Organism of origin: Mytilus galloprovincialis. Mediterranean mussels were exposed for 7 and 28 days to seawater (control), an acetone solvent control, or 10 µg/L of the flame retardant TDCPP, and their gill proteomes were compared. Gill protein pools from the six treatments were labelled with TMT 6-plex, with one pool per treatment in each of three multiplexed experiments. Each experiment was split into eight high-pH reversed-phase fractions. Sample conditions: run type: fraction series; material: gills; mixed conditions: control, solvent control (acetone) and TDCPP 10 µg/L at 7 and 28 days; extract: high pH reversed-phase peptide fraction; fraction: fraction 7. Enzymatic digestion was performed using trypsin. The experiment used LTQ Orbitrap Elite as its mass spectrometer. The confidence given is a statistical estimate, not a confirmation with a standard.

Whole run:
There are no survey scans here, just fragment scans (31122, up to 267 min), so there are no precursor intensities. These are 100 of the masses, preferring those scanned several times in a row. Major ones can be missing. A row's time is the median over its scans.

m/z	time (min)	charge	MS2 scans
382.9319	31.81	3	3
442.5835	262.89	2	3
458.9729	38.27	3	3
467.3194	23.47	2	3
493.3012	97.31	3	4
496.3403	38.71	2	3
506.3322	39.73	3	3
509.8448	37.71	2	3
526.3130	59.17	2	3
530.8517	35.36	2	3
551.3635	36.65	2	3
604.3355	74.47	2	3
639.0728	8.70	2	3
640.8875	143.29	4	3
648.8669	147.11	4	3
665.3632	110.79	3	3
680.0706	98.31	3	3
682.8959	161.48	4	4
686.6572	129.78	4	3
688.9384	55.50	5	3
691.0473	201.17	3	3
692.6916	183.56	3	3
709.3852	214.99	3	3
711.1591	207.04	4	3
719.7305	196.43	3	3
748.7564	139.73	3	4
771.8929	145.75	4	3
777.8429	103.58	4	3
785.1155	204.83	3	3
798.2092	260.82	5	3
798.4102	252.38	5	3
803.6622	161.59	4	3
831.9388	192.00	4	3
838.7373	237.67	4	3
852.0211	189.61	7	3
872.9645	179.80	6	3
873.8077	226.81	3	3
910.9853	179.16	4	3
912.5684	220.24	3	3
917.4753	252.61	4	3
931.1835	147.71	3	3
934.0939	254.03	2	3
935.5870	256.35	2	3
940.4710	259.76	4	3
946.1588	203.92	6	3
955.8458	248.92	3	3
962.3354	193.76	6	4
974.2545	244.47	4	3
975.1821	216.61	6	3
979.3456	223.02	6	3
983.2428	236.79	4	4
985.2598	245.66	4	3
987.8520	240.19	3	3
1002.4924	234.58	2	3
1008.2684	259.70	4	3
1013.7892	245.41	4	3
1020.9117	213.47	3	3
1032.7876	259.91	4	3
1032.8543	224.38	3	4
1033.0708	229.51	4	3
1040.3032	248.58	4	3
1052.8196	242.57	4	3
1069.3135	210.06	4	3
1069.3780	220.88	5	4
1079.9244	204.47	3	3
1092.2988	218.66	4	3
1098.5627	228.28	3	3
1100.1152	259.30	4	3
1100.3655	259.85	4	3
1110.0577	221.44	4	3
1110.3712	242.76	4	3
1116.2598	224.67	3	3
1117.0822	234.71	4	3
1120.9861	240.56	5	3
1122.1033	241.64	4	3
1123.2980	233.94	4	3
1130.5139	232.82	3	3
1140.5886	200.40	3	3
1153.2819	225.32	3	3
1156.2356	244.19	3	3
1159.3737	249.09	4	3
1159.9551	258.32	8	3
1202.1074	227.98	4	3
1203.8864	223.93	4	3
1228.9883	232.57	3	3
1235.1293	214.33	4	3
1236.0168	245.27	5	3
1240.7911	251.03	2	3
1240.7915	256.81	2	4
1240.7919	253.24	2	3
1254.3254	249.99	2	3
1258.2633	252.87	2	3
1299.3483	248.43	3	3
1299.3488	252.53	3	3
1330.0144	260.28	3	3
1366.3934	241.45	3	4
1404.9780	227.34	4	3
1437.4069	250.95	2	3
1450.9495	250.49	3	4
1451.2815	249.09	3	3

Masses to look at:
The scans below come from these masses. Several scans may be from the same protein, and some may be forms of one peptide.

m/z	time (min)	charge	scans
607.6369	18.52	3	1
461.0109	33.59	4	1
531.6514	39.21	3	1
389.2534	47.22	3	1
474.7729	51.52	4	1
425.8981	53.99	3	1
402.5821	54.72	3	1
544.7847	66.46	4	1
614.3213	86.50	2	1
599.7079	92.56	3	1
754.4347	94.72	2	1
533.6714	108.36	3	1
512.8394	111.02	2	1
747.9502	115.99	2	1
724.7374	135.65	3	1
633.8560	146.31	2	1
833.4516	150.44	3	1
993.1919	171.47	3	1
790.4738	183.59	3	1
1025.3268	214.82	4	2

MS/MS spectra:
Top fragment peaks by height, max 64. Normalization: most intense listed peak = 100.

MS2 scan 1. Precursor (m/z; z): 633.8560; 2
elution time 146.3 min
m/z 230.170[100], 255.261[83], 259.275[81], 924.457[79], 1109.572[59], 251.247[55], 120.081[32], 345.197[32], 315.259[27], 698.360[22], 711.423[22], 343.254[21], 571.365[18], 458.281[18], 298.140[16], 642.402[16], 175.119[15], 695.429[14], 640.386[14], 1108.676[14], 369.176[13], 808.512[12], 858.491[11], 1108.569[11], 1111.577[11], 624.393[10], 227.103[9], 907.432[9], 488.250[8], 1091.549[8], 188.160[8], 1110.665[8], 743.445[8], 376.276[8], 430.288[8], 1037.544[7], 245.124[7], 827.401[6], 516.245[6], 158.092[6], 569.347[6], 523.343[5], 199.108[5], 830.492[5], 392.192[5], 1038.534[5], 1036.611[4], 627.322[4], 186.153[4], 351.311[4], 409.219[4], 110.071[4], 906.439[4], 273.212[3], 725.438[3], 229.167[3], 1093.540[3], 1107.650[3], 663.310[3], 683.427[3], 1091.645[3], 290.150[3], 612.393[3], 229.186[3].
Peptide: [+229.1629]-LPEAAFFSR
Reliability: 0.99
Source protein: Beta'-coat protein (MGAL_10B047961, A0A8B6CNW7)
Annotated peaks: 120.081 [immonium F]; 158.092 [y1-17]; 175.119 [y1]; 230.170 [cleaved tag]; 245.124 [y2-17]; 290.150 [AAF internal]; 298.140 [PEA internal]; 315.259 [a1]; 343.254 [b1]; 369.176 [PEAA internal]; 392.192 [y3-17]; 409.219 [y3]; 516.245 [PEAAF internal]; 569.347 [b3]; 612.393 [a4]; 627.322 [y5]; 640.386 [b4]; 663.310 [PEAAFF internal]; 683.427 [a5]; 698.360 [y6]; 711.423 [b5]; 827.401 [y7]; 830.492 [a6]; 858.491 [b6]; 906.439 [y8-18]; 907.432 [y8-17]; 924.457 [y8]

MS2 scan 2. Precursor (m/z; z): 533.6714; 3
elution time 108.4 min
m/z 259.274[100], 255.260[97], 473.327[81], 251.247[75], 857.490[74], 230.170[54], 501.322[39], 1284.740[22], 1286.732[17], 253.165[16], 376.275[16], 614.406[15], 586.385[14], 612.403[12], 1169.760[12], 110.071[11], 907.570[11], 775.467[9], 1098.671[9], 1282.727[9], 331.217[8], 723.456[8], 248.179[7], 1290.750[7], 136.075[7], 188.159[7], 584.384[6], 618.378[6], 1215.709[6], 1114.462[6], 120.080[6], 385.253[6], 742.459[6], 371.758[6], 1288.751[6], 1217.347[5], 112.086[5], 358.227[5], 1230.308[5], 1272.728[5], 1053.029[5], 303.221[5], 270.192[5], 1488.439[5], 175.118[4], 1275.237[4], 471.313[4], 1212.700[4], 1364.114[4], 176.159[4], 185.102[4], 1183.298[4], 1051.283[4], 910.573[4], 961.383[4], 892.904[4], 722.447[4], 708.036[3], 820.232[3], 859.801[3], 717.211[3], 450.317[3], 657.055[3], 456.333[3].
Peptide: [+229.1629]-TGILQDIRPK[+229.1629]
Reliability: 0.99
Source protein: Uncharacterized protein (MGAL_10B091031, A0A8B6BW23)
Annotated peaks: 112.086 [immonium R-17]; 230.170 [cleaved tag]; 303.221 [a1]; 331.217 [b1]; 371.758 [y4^2+]; 376.275 [y1]; 473.327 [y2]; 501.322 [b3]; 612.403 [y3-17]; 614.406 [b4]; 742.459 [b5]; 857.490 [b6]; 1098.671 [y7]

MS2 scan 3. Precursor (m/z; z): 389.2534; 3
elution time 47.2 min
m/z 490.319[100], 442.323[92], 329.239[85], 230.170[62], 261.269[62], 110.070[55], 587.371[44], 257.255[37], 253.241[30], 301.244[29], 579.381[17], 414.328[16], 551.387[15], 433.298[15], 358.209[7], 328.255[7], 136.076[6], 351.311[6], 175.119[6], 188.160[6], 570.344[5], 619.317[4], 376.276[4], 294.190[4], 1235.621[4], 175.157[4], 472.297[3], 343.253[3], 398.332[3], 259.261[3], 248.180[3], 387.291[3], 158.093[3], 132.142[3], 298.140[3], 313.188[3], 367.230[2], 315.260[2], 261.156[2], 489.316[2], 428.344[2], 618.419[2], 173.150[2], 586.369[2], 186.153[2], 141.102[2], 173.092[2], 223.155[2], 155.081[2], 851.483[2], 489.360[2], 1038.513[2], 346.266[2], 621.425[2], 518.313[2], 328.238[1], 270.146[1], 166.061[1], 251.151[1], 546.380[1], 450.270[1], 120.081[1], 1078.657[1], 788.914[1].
Peptide: unidentified

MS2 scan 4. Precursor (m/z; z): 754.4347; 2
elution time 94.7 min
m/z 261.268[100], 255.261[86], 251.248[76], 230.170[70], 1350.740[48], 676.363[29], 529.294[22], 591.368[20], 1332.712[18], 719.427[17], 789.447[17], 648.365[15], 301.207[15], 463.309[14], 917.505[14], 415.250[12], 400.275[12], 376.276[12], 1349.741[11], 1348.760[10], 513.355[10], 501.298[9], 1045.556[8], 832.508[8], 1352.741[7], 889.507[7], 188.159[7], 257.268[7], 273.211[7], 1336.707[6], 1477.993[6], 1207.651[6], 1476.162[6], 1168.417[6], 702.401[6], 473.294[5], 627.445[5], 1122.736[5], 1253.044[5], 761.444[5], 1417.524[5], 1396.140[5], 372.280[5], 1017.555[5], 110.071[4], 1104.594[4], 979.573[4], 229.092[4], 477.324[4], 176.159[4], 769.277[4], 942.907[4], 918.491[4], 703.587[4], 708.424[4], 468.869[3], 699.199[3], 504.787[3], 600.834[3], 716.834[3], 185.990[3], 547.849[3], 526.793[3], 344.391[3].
Peptide: [+229.1629]-ANNFLQQSK[+229.1629]
Reliability: 0.99
Source protein: VWFA domain-containing protein (MGAL_10B018349, A0A8B6BZC7)
Annotated peaks: 230.170 [cleaved tag]; 273.211 [a1]; 301.207 [b1]; 376.276 [y1]; 415.250 [b2]; 463.309 [y2]; 501.298 [a3]; 529.294 [b3]; 591.368 [y3]; 648.365 [a4]; 676.363 [b4]; 702.401 [y4-17]; 719.427 [y4]; 789.447 [b5]; 832.508 [y5]; 889.507 [a6]; 917.505 [b6]; 979.573 [y6]; 1045.556 [b7]; 1207.651 [y8]

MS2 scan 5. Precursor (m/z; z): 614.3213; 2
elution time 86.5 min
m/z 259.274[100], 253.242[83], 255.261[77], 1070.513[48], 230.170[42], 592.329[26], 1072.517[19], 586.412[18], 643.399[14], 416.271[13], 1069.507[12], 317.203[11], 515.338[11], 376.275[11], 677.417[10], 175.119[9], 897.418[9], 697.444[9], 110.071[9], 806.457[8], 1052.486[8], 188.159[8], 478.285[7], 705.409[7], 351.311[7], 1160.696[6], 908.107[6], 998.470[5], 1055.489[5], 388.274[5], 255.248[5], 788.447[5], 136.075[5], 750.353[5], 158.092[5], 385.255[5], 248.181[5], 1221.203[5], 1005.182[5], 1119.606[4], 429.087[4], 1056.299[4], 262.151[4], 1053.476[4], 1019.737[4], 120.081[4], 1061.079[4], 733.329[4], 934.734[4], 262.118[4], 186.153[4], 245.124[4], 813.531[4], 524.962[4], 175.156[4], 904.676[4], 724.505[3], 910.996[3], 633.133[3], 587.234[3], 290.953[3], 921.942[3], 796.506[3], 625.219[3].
Peptide: [+229.1629]-TFNITC[+57.0215]SR
Reliability: 0.90
Source protein: VWFA domain-containing protein (MGAL_10B018349, A0A8B6BZC7)
Annotated peaks: 120.081 [immonium F]; 158.092 [y1-17]; 175.119 [y1]; 230.170 [cleaved tag]; 245.124 [y2-17]; 262.118 [y4^2+]; 262.151 [y2]; 478.285 [b2]; 592.329 [b3]; 677.417 [a4]; 705.409 [b4]; 733.329 [y6-17]; 750.353 [y6]; 788.447 [b5-18]; 806.457 [b5]; 897.418 [y7]

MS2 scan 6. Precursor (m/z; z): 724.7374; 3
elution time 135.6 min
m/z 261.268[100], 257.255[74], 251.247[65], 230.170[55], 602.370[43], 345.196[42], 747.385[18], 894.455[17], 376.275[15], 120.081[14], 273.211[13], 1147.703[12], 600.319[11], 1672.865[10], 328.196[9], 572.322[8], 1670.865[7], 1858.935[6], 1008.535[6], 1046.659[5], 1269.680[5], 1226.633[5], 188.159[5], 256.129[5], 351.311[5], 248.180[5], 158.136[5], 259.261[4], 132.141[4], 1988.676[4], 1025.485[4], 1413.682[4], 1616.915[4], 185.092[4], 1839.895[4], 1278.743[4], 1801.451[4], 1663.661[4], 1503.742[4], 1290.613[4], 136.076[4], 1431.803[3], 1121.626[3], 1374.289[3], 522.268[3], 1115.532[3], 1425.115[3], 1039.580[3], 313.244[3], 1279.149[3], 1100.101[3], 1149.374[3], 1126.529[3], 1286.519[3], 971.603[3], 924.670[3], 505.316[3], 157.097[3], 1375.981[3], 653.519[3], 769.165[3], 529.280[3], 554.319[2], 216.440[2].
Peptide: [+229.1629]-DPSAFFMTSK[+229.1629]PEK[+229.1629]
Reliability: 0.99
Source protein: Uncharacterized protein (MGAL_10B091031, A0A8B6BW23)
Annotated peaks: 120.081 [immonium F]; 230.170 [cleaved tag]; 256.129 [PSA internal]; 345.196 [b1]; 376.275 [y1]; 505.316 [y2]; 529.280 [b3]; 572.322 [a4]; 600.319 [b4]; 602.370 [y3]; 747.385 [b5]; 894.455 [b6]; 1025.485 [b7]; 1046.659 [y5]; 1147.703 [y6]; 1278.743 [y7]

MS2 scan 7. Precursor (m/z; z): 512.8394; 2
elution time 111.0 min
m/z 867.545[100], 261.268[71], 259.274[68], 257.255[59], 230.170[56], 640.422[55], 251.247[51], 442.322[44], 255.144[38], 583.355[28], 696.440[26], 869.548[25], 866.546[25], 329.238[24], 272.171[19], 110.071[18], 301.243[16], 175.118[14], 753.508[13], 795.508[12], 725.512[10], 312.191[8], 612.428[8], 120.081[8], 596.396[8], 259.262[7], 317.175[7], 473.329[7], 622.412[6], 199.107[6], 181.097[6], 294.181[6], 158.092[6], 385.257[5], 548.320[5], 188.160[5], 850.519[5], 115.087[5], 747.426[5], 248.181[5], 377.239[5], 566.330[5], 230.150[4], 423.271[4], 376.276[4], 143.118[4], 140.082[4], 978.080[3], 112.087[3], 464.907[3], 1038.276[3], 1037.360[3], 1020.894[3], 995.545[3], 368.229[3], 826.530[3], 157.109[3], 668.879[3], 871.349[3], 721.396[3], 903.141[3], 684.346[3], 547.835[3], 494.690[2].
Peptide: [+229.1629]-VLPTIPR
Reliability: 0.99
Source protein: Beta'-coat protein (MGAL_10B047961, A0A8B6CNW7)
Annotated peaks: 112.087 [immonium R-17]; 157.109 [y1-18]; 158.092 [y1-17]; 175.118 [y1]; 230.170 [cleaved tag]; 255.144 [y2-17]; 272.171 [y2]; 294.181 [LPT-18 internal]; 301.243 [a1]; 312.191 [LPT internal]; 329.238 [b1]; 368.229 [y3-17]; 385.257 [y3]; 442.322 [b2]; 566.330 [y5-17]; 583.355 [y5]; 612.428 [a4]; 622.412 [b4-18]; 640.422 [b4]; 696.440 [y6]; 725.512 [a5]; 753.508 [b5]

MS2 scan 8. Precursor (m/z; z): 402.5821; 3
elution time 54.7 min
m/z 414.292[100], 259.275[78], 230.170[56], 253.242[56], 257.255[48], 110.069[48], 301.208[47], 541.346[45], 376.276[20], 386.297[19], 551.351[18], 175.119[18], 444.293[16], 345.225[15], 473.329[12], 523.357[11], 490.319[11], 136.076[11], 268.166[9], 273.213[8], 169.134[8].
Peptide: [+229.1629]-ALHNPVAVR
Reliability: 0.99
Source protein: Tripartite motif-containing protein 33 (MGAL_10B076463, A0A8B6HN98)
Annotated peaks: 175.119 [y1]; 230.170 [cleaved tag]; 268.166 [PVA internal]; 273.213 [a1]; 301.208 [b1]; 345.225 [y3]; 386.297 [a2]; 414.292 [b2]; 444.293 [y4]; 523.357 [a3]; 541.346 [y5]; 551.351 [b3]

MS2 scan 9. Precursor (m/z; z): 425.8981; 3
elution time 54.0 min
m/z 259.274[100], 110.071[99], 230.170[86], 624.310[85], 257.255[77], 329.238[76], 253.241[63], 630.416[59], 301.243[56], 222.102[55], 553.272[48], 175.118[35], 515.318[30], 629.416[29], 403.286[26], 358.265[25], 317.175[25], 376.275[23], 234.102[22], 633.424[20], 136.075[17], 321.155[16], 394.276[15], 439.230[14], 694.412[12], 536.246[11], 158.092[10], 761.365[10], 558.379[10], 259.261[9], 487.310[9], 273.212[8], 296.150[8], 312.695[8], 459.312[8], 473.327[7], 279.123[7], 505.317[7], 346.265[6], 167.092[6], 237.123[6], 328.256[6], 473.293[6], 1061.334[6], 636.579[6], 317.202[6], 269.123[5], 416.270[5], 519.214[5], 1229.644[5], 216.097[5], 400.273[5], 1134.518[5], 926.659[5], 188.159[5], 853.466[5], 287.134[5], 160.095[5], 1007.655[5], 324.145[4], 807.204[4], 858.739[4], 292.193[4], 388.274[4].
Peptide: [+229.1629]-VWHANTYR
Reliability: 0.99
Source protein: Beta'-coat protein (MGAL_10B047961, A0A8B6CNW7)
Annotated peaks: 110.071 [immonium H]; 136.075 [immonium Y]; 158.092 [y1-17]; 175.118 [y1]; 230.170 [cleaved tag]; 269.123 [ANT-18 internal]; 287.134 [ANT internal]; 301.243 [a1]; 321.155 [y2-17]; 329.238 [b1]; 439.230 [y3]; 515.318 [b2]; 536.246 [y4-17]; 553.272 [y4]; 624.310 [y5]; 761.365 [y6]

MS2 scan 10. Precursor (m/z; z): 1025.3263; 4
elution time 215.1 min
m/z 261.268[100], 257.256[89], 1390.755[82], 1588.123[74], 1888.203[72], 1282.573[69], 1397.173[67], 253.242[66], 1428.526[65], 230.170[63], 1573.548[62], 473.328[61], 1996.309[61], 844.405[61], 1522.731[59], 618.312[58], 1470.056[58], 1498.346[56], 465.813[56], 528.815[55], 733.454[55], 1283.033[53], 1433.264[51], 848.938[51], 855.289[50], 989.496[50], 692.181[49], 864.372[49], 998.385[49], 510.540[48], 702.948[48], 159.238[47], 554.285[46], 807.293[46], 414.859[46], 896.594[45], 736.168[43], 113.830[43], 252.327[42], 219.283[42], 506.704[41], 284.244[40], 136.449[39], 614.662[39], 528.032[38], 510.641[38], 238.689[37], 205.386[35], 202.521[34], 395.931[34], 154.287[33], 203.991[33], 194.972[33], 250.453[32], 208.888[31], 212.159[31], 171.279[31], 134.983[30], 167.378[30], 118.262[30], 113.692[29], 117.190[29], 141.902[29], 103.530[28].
Peptide: [+229.1629]-AMADPEVTQILK[+229.1629]DPAMQLILQQMEK[+229.1629]DPK[+229.1629]
Reliability: 0.60
Source protein: Stress-induced-phosphoprotein 1 (MGAL_10B006565, A0A8B6HJH3), if the peptide is right
Annotated peaks: 230.170 [cleaved tag]; 473.328 [y2]; 618.312 [b4]; 844.405 [b6]

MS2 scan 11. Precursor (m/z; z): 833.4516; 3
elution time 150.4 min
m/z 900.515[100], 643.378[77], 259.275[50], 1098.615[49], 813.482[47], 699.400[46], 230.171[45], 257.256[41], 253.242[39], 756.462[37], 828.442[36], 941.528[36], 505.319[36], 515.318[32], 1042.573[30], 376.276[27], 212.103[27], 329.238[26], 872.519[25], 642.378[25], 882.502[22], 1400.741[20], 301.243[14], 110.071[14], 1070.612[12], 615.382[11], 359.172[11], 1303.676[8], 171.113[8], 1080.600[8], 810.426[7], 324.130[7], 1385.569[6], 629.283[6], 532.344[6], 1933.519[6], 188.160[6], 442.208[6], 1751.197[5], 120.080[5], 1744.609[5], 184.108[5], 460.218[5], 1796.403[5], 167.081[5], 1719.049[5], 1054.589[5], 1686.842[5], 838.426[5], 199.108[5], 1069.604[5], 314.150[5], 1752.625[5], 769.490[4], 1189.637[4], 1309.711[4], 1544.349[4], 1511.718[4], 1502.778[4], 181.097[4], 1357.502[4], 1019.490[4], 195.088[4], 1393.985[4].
Peptide: [+229.1629]-VWQLGSPTPNFTLEGHEK[+229.1629]
Reliability: 0.99
Source protein: Beta'-coat protein (MGAL_10B047961, A0A8B6CNW7)
Annotated peaks: 110.071 [immonium H]; 120.080 [immonium F]; 171.113 [LG internal]; 181.097 [PT-18 internal]; 184.108 [PN-28 internal]; 195.088 [GH internal]; 199.108 [PT internal]; 212.103 [PN internal]; 230.171 [cleaved tag]; 301.243 [a1]; 324.130 [EGH internal]; 329.238 [b1]; 359.172 [PNF internal]; 376.276 [y1]; 460.218 [TPNF internal]; 505.319 [y2]; 515.318 [b2]; 615.382 [a3]; 642.378 [y3]; 643.378 [b3]; 699.400 [y4]; 756.462 [b4]; 810.426 [y5-18]; 813.482 [b5]; 828.442 [y5]; 872.519 [a6]; 882.502 [b6-18]; 900.515 [b6]; 941.528 [y6]; 1042.573 [y7]; 1080.600 [b8-18]; 1098.615 [b8]; 1189.637 [y8]; 1303.676 [y9]; 1309.711 [b10]; 1400.741 [y10]

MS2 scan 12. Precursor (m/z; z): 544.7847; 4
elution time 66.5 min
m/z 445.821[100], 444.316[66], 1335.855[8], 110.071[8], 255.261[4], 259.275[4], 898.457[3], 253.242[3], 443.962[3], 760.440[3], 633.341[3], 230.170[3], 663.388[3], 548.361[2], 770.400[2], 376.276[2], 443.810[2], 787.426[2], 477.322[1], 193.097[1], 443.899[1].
Peptide: [+229.1629]-GSATSHQFFSHPDATK[+229.1629]
Reliability: 0.90
Source protein: Chitin-binding type-2 domain-containing protein (MGAL_10B067597, A0A8B6FD55)
Annotated peaks: 110.071 [immonium H]; 230.170 [cleaved tag]; 376.276 [y1]; 477.322 [y2]; 548.361 [y3]; 633.341 [b5]; 663.388 [y4]; 760.440 [y5]; 770.400 [b6]; 898.457 [b7]

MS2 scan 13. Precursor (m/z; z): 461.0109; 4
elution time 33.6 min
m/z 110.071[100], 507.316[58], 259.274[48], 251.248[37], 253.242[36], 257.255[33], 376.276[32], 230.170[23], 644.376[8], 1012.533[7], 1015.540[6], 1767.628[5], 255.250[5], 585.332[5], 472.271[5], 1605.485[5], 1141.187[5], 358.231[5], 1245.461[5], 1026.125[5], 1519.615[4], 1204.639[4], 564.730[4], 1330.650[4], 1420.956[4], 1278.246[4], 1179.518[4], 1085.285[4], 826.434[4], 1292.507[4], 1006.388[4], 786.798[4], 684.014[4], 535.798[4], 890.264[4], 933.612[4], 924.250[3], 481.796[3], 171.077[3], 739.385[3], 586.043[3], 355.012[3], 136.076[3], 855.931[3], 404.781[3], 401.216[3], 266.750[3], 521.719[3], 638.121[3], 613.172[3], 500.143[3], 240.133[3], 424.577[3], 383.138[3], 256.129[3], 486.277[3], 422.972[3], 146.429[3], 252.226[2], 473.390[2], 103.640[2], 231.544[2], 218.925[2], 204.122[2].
Peptide: [+229.1629]-QNTNRPGTVHMK[+229.1629]
Reliability: 0.75
Source protein: Uncharacterized protein (MGAL_10B091031, A0A8B6BW23), if the peptide is right
Annotated peaks: 110.071 [immonium H]; 230.170 [cleaved tag]; 256.129 [PGT internal]; 358.231 [b1]; 376.276 [y1]; 472.271 [b2]; 507.316 [y2]; 644.376 [y3]; 826.434 [b5-17]

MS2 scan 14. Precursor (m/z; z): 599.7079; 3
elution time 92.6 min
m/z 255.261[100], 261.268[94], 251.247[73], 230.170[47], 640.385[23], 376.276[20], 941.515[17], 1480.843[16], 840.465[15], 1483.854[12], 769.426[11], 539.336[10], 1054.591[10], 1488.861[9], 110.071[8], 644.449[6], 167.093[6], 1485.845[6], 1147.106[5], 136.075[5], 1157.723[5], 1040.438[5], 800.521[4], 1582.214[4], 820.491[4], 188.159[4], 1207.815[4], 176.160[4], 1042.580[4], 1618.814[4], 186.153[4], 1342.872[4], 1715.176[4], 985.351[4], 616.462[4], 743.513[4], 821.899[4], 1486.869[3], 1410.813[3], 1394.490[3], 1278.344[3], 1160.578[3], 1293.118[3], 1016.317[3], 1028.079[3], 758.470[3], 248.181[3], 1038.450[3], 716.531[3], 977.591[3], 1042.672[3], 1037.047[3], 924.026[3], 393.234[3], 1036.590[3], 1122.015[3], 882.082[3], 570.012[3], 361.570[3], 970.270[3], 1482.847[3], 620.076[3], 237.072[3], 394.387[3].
Peptide: [+229.1629]-K[+229.1629]GVLTAETYK[+229.1629]
Reliability: 0.99
Source protein: BTB domain-containing protein (MGAL_10B010197, A0A8B6E325)
Annotated peaks: 136.075 [immonium Y]; 230.170 [cleaved tag]; 376.276 [y1]; 539.336 [y2]; 616.462 [a2]; 640.385 [y3]; 644.449 [b2]; 743.513 [b3]; 769.426 [y4]; 840.465 [y5]; 941.515 [y6]; 1036.590 [y7-18]; 1054.591 [y7]; 1157.723 [b7]

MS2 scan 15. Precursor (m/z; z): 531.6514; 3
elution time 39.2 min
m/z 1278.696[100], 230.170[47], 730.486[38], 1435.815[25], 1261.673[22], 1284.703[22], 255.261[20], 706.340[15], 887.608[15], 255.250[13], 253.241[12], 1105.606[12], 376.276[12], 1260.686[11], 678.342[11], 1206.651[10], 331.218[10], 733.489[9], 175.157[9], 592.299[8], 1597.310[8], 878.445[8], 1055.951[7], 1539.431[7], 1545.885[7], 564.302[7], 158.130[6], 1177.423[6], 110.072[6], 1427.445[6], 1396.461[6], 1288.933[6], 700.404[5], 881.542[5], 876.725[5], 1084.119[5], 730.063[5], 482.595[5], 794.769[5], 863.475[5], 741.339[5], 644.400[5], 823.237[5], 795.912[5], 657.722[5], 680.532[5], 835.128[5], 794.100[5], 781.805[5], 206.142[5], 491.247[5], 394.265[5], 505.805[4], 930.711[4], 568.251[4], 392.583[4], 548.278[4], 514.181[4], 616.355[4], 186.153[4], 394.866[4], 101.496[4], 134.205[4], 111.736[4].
Peptide: [+229.1629]-TC[+57.0215]TNPGK[+229.1629]K[+229.1629]
Reliability: 0.90
Source protein: Uncharacterized protein (MGAL_10B075600, A0A8B6DVH4)
Annotated peaks: 230.170 [cleaved tag]; 331.218 [b1]; 376.276 [y1]; 491.247 [b2]; 564.302 [a3]; 592.299 [b3]; 678.342 [a4]; 706.340 [b4]; 887.608 [y4]

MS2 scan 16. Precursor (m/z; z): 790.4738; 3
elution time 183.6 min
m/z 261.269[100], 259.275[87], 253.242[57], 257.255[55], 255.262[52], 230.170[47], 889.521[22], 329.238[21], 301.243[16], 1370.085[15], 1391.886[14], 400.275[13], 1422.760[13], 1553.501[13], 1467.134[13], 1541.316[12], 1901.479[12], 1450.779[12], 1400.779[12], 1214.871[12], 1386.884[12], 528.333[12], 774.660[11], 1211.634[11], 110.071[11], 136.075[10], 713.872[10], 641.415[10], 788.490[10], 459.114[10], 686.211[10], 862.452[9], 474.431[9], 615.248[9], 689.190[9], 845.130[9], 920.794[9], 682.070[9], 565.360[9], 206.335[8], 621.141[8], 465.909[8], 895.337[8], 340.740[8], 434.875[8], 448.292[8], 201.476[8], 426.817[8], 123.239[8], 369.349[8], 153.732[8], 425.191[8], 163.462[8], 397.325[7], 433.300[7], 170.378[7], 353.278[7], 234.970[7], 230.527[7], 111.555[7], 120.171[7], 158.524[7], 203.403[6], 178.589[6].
Peptide: [+229.1629]-VAAGIFTYAK[+229.1629]DELVGK[+229.1629]
Reliability: 0.90
Source protein: BRO1 domain-containing protein (MGAL_10B054977, A0A8B6FYY2)
Annotated peaks: 136.075 [immonium Y]; 230.170 [cleaved tag]; 301.243 [a1]; 329.238 [b1]; 400.275 [b2]; 433.300 [y2]; 528.333 [b4]; 641.415 [b5]; 788.490 [b6]; 889.521 [b7]

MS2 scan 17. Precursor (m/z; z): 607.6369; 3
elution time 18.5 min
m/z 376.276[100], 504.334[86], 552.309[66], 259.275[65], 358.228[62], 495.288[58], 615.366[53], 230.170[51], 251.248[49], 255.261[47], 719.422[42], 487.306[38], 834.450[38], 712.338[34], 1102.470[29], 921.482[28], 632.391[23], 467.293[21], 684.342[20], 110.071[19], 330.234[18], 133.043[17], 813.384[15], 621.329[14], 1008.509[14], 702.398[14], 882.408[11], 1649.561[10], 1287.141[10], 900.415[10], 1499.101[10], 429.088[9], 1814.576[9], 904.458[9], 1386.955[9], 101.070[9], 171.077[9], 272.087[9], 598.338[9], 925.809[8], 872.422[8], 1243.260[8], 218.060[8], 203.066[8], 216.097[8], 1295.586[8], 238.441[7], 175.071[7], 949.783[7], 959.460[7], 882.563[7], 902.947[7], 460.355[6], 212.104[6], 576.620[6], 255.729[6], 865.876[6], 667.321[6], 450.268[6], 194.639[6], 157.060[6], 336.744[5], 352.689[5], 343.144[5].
Peptide: [+229.1629]-QHGC[+57.0215]TSSDSQQK[+229.1629]
Reliability: 0.99
Source protein: ADP-ribosylation factor GTPase-activating protein 2/3 (MGAL_10B027354, A0A8B6GV74)
Annotated peaks: 101.070 [immonium Q]; 110.071 [immonium H]; 133.043 [immonium C(cam)]; 157.060 [SS-18 internal]; 175.071 [SS internal]; 203.066 [SD internal]; 216.097 [SQ internal]; 218.060 [GC[+57.0215] internal]; 230.170 [cleaved tag]; 330.234 [a1]; 358.228 [b1]; 376.276 [y1]; 467.293 [a2]; 487.306 [y2-17]; 495.288 [b2]; 504.334 [y2]; 552.309 [b3]; 615.366 [y3-17]; 632.391 [y3]; 684.342 [a4]; 702.398 [y4-17]; 712.338 [b4]; 719.422 [y4]; 813.384 [b5]; 834.450 [y5]; 872.422 [a6]; 882.408 [b6-18]; 900.415 [b6]; 904.458 [y6-17]; 921.482 [y6]; 1008.509 [y7]; 1102.470 [b8]

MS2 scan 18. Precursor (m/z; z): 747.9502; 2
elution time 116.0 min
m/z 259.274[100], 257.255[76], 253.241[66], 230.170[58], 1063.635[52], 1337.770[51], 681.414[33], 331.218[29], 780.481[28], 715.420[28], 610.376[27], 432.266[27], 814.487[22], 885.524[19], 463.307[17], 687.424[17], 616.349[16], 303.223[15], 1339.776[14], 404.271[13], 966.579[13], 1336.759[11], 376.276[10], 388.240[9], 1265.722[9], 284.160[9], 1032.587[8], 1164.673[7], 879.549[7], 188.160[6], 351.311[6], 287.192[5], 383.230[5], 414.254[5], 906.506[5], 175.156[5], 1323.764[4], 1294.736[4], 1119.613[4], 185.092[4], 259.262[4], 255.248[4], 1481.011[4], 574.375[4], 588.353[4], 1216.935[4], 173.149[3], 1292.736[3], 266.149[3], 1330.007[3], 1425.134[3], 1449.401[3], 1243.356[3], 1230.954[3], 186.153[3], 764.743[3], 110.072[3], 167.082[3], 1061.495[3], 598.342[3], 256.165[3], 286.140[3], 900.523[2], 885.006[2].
Peptide: [+229.1629]-TTPSVVAFSK[+229.1629]
Reliability: 0.99
Source protein: Molecular chaperone DnaK (MGAL_10B029984, A0A8B6FW92)
Annotated peaks: 167.082 [PS-18 internal]; 185.092 [PS internal]; 230.170 [cleaved tag]; 266.149 [PSV-18 internal]; 284.160 [PSV internal]; 286.140 [TPS internal]; 303.223 [a1]; 331.218 [b1]; 376.276 [y1]; 383.230 [PSVV internal]; 404.271 [a2]; 414.254 [b2-18]; 432.266 [b2]; 463.307 [y2]; 588.353 [a4]; 598.342 [b4-18]; 610.376 [y3]; 616.349 [b4]; 681.414 [y4]; 687.424 [a5]; 715.420 [b5]; 780.481 [y5]; 814.487 [b6]; 879.549 [y6]; 885.524 [b7]; 966.579 [y7]; 1032.587 [b8]; 1063.635 [y8]; 1164.673 [y9]

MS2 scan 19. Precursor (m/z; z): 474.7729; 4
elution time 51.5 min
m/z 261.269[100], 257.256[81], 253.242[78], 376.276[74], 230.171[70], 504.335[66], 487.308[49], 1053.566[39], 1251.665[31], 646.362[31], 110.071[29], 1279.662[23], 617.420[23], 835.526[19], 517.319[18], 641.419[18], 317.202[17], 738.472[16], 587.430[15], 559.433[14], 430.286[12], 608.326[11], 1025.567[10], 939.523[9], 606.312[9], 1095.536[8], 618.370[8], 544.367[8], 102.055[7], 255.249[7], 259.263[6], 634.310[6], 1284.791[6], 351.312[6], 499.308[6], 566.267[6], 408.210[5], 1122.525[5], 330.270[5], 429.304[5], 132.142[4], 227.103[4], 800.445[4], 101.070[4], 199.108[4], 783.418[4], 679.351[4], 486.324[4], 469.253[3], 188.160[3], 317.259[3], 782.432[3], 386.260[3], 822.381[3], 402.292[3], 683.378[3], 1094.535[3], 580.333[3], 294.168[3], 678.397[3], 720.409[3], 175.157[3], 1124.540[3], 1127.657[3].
Peptide: [+229.1629]-SLSEHRNPEIQK[+229.1629]
Reliability: 0.99
Source protein: Stress-induced-phosphoprotein 1 (MGAL_10B006565, A0A8B6HJH3)
Annotated peaks: 101.070 [immonium Q]; 102.055 [immonium E]; 110.071 [immonium H]; 230.171 [cleaved tag]; 317.202 [b1]; 376.276 [y1]; 402.292 [a2]; 408.210 [HRN internal]; 430.286 [b2]; 486.324 [y2-18]; 487.308 [y2-17]; 499.308 [b3-18]; 504.335 [y2]; 517.319 [b3]; 617.420 [y3]; 618.370 [a4]; 646.362 [b4]; 783.418 [b5]; 939.523 [b6]; 1025.567 [a7]; 1053.566 [b7]; 1251.665 [a9]; 1279.662 [b9]
Likely interfering peptide: [+229.1629]-K[+229.1629]PPPAPK[+229.1629]/3 at m/z 474.65, with 544.367 [y3]; 641.419 [y4]; 738.472 [y5]; 835.526 [y6]

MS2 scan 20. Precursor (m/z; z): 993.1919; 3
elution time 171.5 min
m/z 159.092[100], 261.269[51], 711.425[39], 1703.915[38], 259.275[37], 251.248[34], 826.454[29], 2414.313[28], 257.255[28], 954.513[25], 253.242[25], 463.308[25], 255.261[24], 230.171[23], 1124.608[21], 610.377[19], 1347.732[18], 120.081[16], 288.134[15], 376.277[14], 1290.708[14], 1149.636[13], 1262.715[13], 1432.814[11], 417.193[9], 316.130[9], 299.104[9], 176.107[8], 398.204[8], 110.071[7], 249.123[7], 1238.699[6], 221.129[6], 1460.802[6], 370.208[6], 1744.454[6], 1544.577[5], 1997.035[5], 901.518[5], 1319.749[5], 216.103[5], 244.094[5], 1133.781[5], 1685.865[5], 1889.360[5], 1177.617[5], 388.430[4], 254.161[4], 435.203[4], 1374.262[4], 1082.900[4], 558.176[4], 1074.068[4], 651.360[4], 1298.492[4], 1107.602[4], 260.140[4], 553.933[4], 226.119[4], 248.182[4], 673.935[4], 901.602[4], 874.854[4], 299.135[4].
Peptide: unidentified

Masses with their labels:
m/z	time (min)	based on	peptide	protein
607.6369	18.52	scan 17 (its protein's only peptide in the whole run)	[+229.1629]-QHGC[+57.0215]TSSDSQQK[+229.1629]	ADP-ribosylation factor GTPase-activating protein 2/3 (A0A8B6GV74) (rests on one peptide)
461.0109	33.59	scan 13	[+229.1629]-QNTNRPGTVHMK[+229.1629] (uncertain)	Uncharacterized protein (A0A8B6BW23), if the peptide is right
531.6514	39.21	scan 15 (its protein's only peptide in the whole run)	[+229.1629]-TC[+57.0215]TNPGK[+229.1629]K[+229.1629]	Uncharacterized protein (A0A8B6DVH4) (rests on one peptide)
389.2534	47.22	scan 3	unknown	-
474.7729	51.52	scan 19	[+229.1629]-SLSEHRNPEIQK[+229.1629]	Stress-induced-phosphoprotein 1 (A0A8B6HJH3)
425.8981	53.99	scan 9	[+229.1629]-VWHANTYR	Beta'-coat protein (A0A8B6CNW7)
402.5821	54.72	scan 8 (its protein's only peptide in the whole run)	[+229.1629]-ALHNPVAVR	Tripartite motif-containing protein 33 (A0A8B6HN98) (rests on one peptide)
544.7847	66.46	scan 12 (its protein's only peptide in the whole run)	[+229.1629]-GSATSHQFFSHPDATK[+229.1629]	Chitin-binding type-2 domain-containing protein (A0A8B6FD55) (rests on one peptide)
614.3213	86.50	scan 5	[+229.1629]-TFNITC[+57.0215]SR	VWFA domain-containing protein (A0A8B6BZC7)
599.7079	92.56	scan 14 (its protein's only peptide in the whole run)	[+229.1629]-K[+229.1629]GVLTAETYK[+229.1629]	BTB domain-containing protein (A0A8B6E325) (rests on one peptide)
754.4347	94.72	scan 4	[+229.1629]-ANNFLQQSK[+229.1629]	VWFA domain-containing protein (A0A8B6BZC7)
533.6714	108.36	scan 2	[+229.1629]-TGILQDIRPK[+229.1629]	Uncharacterized protein (A0A8B6BW23)
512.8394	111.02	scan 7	[+229.1629]-VLPTIPR	Beta'-coat protein (A0A8B6CNW7)
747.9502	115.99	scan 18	[+229.1629]-TTPSVVAFSK[+229.1629]	Molecular chaperone DnaK (A0A8B6FW92)
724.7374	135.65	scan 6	[+229.1629]-DPSAFFMTSK[+229.1629]PEK[+229.1629]	Uncharacterized protein (A0A8B6BW23)
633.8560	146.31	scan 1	[+229.1629]-LPEAAFFSR	Beta'-coat protein (A0A8B6CNW7)
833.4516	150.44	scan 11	[+229.1629]-VWQLGSPTPNFTLEGHEK[+229.1629]	Beta'-coat protein (A0A8B6CNW7)
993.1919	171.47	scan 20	unknown	-
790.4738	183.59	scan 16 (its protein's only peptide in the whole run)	[+229.1629]-VAAGIFTYAK[+229.1629]DELVGK[+229.1629]	BRO1 domain-containing protein (A0A8B6FYY2) (rests on one peptide)
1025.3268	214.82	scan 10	[+229.1629]-AMADPEVTQILK[+229.1629]DPAMQLILQQMEK[+229.1629]DPK[+229.1629] (uncertain)	Stress-induced-phosphoprotein 1 (A0A8B6HJH3), if the peptide is right

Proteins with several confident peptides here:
- Scans 1, 7, 9 and 11: 4 peptides of Beta'-coat protein (MGAL_10B047961, A0A8B6CNW7). These scans cover residues 169-186, 255-262, 594-600 and 736-744 of its 1488 residues.
- Scans 2 and 6: 2 peptides of Uncharacterized protein (MGAL_10B091031, A0A8B6BW23). These scans cover residues 33-45 and 171-180 of its 247 residues. Scan 13 may belong here too.
- Scans 4 and 5: 2 peptides of VWFA domain-containing protein (MGAL_10B018349, A0A8B6BZC7). These scans cover residues 130-137 and 1077-1085 of its 1205 residues.